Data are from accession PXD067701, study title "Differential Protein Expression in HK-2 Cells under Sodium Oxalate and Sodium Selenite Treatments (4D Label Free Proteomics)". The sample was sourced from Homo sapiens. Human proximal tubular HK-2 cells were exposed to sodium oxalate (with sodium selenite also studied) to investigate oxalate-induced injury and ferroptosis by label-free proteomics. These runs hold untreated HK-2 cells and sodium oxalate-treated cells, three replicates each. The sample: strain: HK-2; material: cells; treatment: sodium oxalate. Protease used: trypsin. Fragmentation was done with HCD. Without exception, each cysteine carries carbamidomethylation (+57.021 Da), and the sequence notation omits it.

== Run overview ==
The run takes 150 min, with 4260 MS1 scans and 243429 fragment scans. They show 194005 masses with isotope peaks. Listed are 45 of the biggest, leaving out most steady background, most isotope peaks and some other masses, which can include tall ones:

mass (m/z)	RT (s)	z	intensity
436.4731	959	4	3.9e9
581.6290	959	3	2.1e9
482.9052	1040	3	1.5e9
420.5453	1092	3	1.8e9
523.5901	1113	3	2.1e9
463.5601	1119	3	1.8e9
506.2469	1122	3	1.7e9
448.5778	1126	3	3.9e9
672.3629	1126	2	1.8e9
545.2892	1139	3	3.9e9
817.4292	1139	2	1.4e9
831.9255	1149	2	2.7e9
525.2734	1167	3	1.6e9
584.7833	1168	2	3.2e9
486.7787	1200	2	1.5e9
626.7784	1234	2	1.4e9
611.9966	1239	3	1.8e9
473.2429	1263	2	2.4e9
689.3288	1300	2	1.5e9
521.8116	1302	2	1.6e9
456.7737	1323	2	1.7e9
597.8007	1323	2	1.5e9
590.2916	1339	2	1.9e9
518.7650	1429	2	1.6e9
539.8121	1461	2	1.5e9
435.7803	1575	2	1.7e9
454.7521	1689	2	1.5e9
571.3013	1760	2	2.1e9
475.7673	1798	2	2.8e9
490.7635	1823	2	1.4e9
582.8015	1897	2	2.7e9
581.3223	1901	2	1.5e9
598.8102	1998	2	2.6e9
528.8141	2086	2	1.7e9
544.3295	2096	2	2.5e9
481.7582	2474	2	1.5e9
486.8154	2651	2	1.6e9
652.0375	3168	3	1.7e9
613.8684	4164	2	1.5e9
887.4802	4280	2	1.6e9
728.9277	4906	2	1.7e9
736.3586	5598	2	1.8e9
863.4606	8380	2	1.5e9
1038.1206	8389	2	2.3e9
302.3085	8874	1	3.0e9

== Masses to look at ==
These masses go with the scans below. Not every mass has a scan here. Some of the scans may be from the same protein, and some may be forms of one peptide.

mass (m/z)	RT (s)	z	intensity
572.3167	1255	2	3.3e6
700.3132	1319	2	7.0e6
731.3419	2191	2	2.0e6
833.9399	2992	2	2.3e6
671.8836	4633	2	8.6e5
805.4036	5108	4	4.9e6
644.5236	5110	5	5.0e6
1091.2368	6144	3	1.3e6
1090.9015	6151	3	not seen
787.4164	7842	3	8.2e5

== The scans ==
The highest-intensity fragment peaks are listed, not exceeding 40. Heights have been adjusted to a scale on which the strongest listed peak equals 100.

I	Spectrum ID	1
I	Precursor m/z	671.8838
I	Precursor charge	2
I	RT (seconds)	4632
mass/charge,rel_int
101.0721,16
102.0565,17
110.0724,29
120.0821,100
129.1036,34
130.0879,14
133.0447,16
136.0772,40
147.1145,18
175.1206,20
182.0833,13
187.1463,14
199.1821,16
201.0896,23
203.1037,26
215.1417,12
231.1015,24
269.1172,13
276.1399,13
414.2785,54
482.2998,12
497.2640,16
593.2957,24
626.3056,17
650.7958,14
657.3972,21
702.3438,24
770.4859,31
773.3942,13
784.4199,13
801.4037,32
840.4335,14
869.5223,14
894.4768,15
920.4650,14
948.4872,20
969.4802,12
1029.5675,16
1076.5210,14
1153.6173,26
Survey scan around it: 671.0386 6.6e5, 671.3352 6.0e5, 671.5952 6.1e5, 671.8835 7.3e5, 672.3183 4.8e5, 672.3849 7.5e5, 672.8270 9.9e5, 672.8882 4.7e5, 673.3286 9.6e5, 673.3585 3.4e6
Fragment matches: a1+ = 102.0565 | y1-H2O+ = 129.1036 | y1-NH3+ = 130.0879 | imm(C(cam)) = 133.0447 | y1+ = 147.1145 | b2+ = 201.0896 | y4+ = 414.2785 | y7+ = 657.3972 | y8+ = 770.4859 | b7+ = 773.3942
Best candidate: EALCVISGVPGLK
Estimated probability: 99%
Not ruled out: n/a
Source protein: Stalled ribosome sensor GCN1 (GCN1, Q92616)

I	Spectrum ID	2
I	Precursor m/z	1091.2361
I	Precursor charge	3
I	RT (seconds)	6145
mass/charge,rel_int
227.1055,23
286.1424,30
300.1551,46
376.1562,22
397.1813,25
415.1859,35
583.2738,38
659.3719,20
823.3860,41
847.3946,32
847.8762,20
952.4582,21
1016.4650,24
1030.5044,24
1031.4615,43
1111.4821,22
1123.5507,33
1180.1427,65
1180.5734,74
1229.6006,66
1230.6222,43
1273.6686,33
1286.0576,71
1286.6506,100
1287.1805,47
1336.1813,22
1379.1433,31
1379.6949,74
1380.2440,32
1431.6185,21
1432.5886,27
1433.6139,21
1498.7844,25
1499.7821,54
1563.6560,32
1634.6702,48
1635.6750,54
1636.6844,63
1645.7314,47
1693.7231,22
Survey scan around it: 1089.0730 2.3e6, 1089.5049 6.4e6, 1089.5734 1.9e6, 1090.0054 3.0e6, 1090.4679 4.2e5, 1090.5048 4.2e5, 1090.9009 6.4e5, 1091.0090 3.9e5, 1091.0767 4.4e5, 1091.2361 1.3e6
Fragment matches: b3+ = 286.1424 | b4+ = 415.1859 | b6-H2O+ = 583.2738 | y5+ = 659.3719 | y16++ = 952.4582 | y18++ = 1030.5044 | y20++ = 1123.5507 | y21++ = 1180.5734 | y23++ = 1286.6506 | y24++ = 1336.1813 | y25++ = 1379.6949
Best candidate: EVGEVSVLVNN[+0.9840]AGVVSGHHLLECPDELIER
Estimated probability: 80%
Not ruled out: EVGEVSVLVN[+0.9840]NAGVVSGHHLLECPDELIER (5%)
The peaks do not settle the modification site.
Source protein: Retinol dehydrogenase 10 (RDH10, Q8IZV5)

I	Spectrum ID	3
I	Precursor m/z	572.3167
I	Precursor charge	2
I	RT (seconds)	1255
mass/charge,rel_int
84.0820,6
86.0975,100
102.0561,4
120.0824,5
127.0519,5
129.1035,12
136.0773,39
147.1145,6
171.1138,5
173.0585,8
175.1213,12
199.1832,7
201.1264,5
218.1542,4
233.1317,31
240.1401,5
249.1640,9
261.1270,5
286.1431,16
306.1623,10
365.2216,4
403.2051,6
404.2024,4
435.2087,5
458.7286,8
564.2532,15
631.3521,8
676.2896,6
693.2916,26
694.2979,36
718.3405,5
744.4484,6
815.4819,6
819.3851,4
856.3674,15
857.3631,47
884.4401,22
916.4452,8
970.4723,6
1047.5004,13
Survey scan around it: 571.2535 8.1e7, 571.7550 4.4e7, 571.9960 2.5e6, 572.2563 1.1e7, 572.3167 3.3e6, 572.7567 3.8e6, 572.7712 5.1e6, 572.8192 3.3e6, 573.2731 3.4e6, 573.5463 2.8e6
Fragment matches: imm(L/I) = 86.0975 | imm(E) = 102.0561 | y1+ = 175.1213 | y6+ = 631.3521 | y7+ = 744.4484 | y8+ = 815.4819
Best candidate: AGAEALSQAVAR
Estimated probability: 60%
Not ruled out: n/a
Source protein: Stalled ribosome sensor GCN1 (GCN1, Q92616), if the peptide is right

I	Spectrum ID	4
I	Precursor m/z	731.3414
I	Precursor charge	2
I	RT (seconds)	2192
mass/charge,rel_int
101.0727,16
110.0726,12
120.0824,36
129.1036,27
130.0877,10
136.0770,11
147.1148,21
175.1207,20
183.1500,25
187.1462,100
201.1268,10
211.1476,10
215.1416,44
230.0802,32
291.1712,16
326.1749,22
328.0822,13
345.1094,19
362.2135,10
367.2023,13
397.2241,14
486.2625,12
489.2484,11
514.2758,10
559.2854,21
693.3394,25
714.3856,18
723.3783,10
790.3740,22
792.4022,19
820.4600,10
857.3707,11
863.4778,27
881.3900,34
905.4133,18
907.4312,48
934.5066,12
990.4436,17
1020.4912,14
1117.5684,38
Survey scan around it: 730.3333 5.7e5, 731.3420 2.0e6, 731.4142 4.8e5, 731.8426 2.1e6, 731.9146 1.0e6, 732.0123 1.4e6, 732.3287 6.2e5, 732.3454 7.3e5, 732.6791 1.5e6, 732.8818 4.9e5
Fragment matches: y1-H2O+ = 129.1036 | y1-NH3+ = 130.0877 | y1+ = 147.1148 | b2+ = 230.0802 | y3+ = 291.1712 | int(DPI) = 326.1749 | b3-NH3+ = 328.0822 | b3+ = 345.1094 | y10++ = 559.2854 | y6+ = 693.3394 | y7+ = 792.4022 | y8+ = 907.4312 | y10+ = 1117.5684
Best candidate: DNDPIDVCEIGSK
Estimated probability: 99%
Not ruled out: n/a
Source protein: Inorganic pyrophosphatase (PPA1, Q15181) (or a close relative)

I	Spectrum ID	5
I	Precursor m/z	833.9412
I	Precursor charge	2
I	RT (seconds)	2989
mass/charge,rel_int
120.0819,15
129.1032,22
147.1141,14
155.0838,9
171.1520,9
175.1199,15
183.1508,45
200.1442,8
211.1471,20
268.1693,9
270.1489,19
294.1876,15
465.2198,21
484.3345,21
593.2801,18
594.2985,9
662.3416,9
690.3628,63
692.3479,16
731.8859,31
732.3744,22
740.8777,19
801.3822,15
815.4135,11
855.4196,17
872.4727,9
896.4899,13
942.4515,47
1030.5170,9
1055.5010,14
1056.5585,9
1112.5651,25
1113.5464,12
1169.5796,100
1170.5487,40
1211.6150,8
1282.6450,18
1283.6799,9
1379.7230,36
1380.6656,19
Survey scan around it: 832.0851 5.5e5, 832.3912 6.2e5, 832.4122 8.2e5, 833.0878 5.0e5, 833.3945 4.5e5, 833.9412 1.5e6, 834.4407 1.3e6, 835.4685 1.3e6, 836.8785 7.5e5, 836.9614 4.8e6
Fragment matches: y1-H2O+ = 129.1032 | y1+ = 147.1141 | int(PI-CO) = 183.1508 | int(PI) = 211.1471 | int(PIG) = 268.1693 | b3-H2O+ = 270.1489 | y4+ = 465.2198 | y5+ = 593.2801 | y13++ = 690.3628 | y6+ = 692.3479 | y14-H2O++ = 731.8859 | y14-NH3++ = 732.3744 | y14++ = 740.8777 | y7+ = 855.4196 | y8+ = 942.4515 | y10+ = 1112.5651 | y11+ = 1169.5796 | y12+ = 1282.6450 | y13+ = 1379.7230
Best candidate: VSTPIGGLSYVQGCTK
Estimated probability: 99%
Not ruled out: n/a
Source protein: Medium-chain acyl-CoA ligase ACSF2, mitochondrial (ACSF2, Q96CM8)

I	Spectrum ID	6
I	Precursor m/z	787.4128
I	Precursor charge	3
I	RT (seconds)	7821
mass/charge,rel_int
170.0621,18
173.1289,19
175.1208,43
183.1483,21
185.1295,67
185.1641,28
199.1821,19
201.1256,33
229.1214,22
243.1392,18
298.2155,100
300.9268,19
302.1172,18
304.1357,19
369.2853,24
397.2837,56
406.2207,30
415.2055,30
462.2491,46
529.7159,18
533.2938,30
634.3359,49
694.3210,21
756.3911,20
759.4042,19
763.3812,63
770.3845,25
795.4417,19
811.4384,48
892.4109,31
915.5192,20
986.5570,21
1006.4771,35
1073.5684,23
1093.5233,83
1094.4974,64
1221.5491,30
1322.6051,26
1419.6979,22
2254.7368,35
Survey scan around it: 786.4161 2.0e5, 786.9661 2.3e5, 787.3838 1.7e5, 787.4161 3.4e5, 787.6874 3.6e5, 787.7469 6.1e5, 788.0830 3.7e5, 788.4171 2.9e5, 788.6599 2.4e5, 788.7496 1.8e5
Fragment matches: y1+ = 175.1208 | b2+ = 185.1295 | int(DI-CO) = 201.1256 | int(DI) = 229.1214 | b3+ = 298.2155 | int(WD) = 302.1172 | a4+ = 369.2853 | b4+ = 397.2837 | y4+ = 462.2491 | y5+ = 533.2938 | y6+ = 634.3359 | y7+ = 763.3812 | y8+ = 892.4109 | y9+ = 1006.4771 | y11+ = 1221.5491 | y12+ = 1322.6051
Best candidate: ALLVLWDINTQSNEETAGMVR
Estimated probability: 99%
Not ruled out: n/a
Source protein: Retinol dehydrogenase 10 (RDH10, Q8IZV5)

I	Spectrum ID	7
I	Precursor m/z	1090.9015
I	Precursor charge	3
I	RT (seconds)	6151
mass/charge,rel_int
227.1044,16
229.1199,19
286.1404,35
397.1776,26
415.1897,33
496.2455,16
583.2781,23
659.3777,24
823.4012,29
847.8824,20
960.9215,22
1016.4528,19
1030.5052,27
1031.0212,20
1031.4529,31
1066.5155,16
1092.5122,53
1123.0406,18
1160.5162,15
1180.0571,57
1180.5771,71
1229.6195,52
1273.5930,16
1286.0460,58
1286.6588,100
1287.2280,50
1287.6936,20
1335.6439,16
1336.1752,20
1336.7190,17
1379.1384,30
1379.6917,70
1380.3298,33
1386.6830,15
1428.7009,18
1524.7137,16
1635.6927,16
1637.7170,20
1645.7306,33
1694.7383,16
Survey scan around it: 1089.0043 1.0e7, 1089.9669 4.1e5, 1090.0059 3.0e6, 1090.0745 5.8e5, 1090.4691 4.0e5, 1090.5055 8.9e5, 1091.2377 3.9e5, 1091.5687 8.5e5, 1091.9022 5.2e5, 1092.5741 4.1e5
Fragment matches: b2+ = 229.1199 | b3+ = 286.1404 | b4-H2O+ = 397.1776 | b4+ = 415.1897 | b5-H2O+ = 496.2455 | b6-H2O+ = 583.2781 | y5+ = 659.3777 | y18++ = 1030.5052 | y20++ = 1123.0406 | y9+ = 1160.5162 | y21++ = 1180.0571 | y22++ = 1229.6195 | y10+ = 1273.5930 | y11+ = 1386.6830 | y26++ = 1428.7009
Best candidate: EVGEVSVLVNNAGVVSGHHLLECPDELIER
Estimated probability: 90%
Not ruled out: n/a
Source protein: Retinol dehydrogenase 10 (RDH10, Q8IZV5)

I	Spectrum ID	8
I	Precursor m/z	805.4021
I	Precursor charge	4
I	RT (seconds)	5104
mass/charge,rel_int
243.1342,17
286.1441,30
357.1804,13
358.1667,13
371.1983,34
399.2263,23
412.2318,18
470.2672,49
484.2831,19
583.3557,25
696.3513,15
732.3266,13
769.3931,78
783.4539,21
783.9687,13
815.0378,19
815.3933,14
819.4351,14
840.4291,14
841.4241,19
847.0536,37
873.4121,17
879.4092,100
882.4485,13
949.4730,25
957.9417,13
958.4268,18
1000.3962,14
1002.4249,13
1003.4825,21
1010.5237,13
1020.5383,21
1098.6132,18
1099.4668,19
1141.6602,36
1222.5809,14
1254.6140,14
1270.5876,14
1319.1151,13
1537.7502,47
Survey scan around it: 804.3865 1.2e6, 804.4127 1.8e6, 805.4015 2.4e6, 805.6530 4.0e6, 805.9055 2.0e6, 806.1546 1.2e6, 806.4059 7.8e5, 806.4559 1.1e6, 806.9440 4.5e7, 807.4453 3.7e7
Fragment matches: b4+ = 399.2263 | y3+ = 412.2318 | b5+ = 470.2672 | b6+ = 583.3557 | y5+ = 696.3513 | y12++ = 769.3931 | y21+++ = 847.0536 | y22+++ = 879.4092 | y6+ = 882.4485 | y15++ = 949.4730 | y7+ = 1010.5237 | y12+ = 1537.7502
Best candidate: AIVDALPPPCESACTVPTDVDKWFHHQK
Estimated probability: 90%
Not ruled out: n/a
Source protein: Inorganic pyrophosphatase (PPA1, Q15181)

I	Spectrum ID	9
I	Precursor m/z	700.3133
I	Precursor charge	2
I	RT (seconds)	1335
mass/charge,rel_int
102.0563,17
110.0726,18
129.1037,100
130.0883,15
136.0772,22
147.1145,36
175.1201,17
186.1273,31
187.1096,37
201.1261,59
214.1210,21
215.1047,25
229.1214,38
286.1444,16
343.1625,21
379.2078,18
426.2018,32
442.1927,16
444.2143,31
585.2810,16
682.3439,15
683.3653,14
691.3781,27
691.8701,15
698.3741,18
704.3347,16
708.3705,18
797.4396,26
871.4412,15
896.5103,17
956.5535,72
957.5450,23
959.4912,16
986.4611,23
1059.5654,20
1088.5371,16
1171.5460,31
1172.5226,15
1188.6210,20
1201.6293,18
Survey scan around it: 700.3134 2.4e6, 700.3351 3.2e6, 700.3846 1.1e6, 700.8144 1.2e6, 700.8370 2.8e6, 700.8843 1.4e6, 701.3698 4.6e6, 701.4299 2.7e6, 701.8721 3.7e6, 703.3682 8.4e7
Fragment matches: -
Best candidate: unidentified

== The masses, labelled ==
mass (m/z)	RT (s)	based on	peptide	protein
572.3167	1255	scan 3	AGAEALSQAVAR (uncertain)	GCN1, if the peptide is right
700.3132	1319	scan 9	unassigned	-
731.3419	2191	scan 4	DNDPIDVCEIGSK	PPA1 (or a close relative)
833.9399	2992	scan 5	VSTPIGGLSYVQGCTK	ACSF2
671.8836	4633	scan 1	EALCVISGVPGLK	GCN1
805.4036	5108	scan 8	AIVDALPPPCESACTVPTDVDKWFHHQK	PPA1
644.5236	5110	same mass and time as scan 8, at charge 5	AIVDALPPPCESACTVPTDVDKWFHHQK	PPA1
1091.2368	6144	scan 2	EVGEVSVLVNN[+0.9840]AGVVSGHHLLECPDELIER (site uncertain)	RDH10
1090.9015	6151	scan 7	EVGEVSVLVNNAGVVSGHHLLECPDELIER	RDH10
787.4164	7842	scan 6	ALLVLWDINTQSNEETAGMVR	RDH10

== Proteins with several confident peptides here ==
- Scans 2, 6 and 7: 2 peptides of Retinol dehydrogenase 10 (RDH10, Q8IZV5). These scans cover residues 61-81 and 135-164 of its 341 residues.
- Scans 4 and 8: 2 peptides of Inorganic pyrophosphatase (PPA1, Q15181). These scans cover residues 116-128 and 261-288 of its 289 residues. 1 of the peptides could also come from a close relative.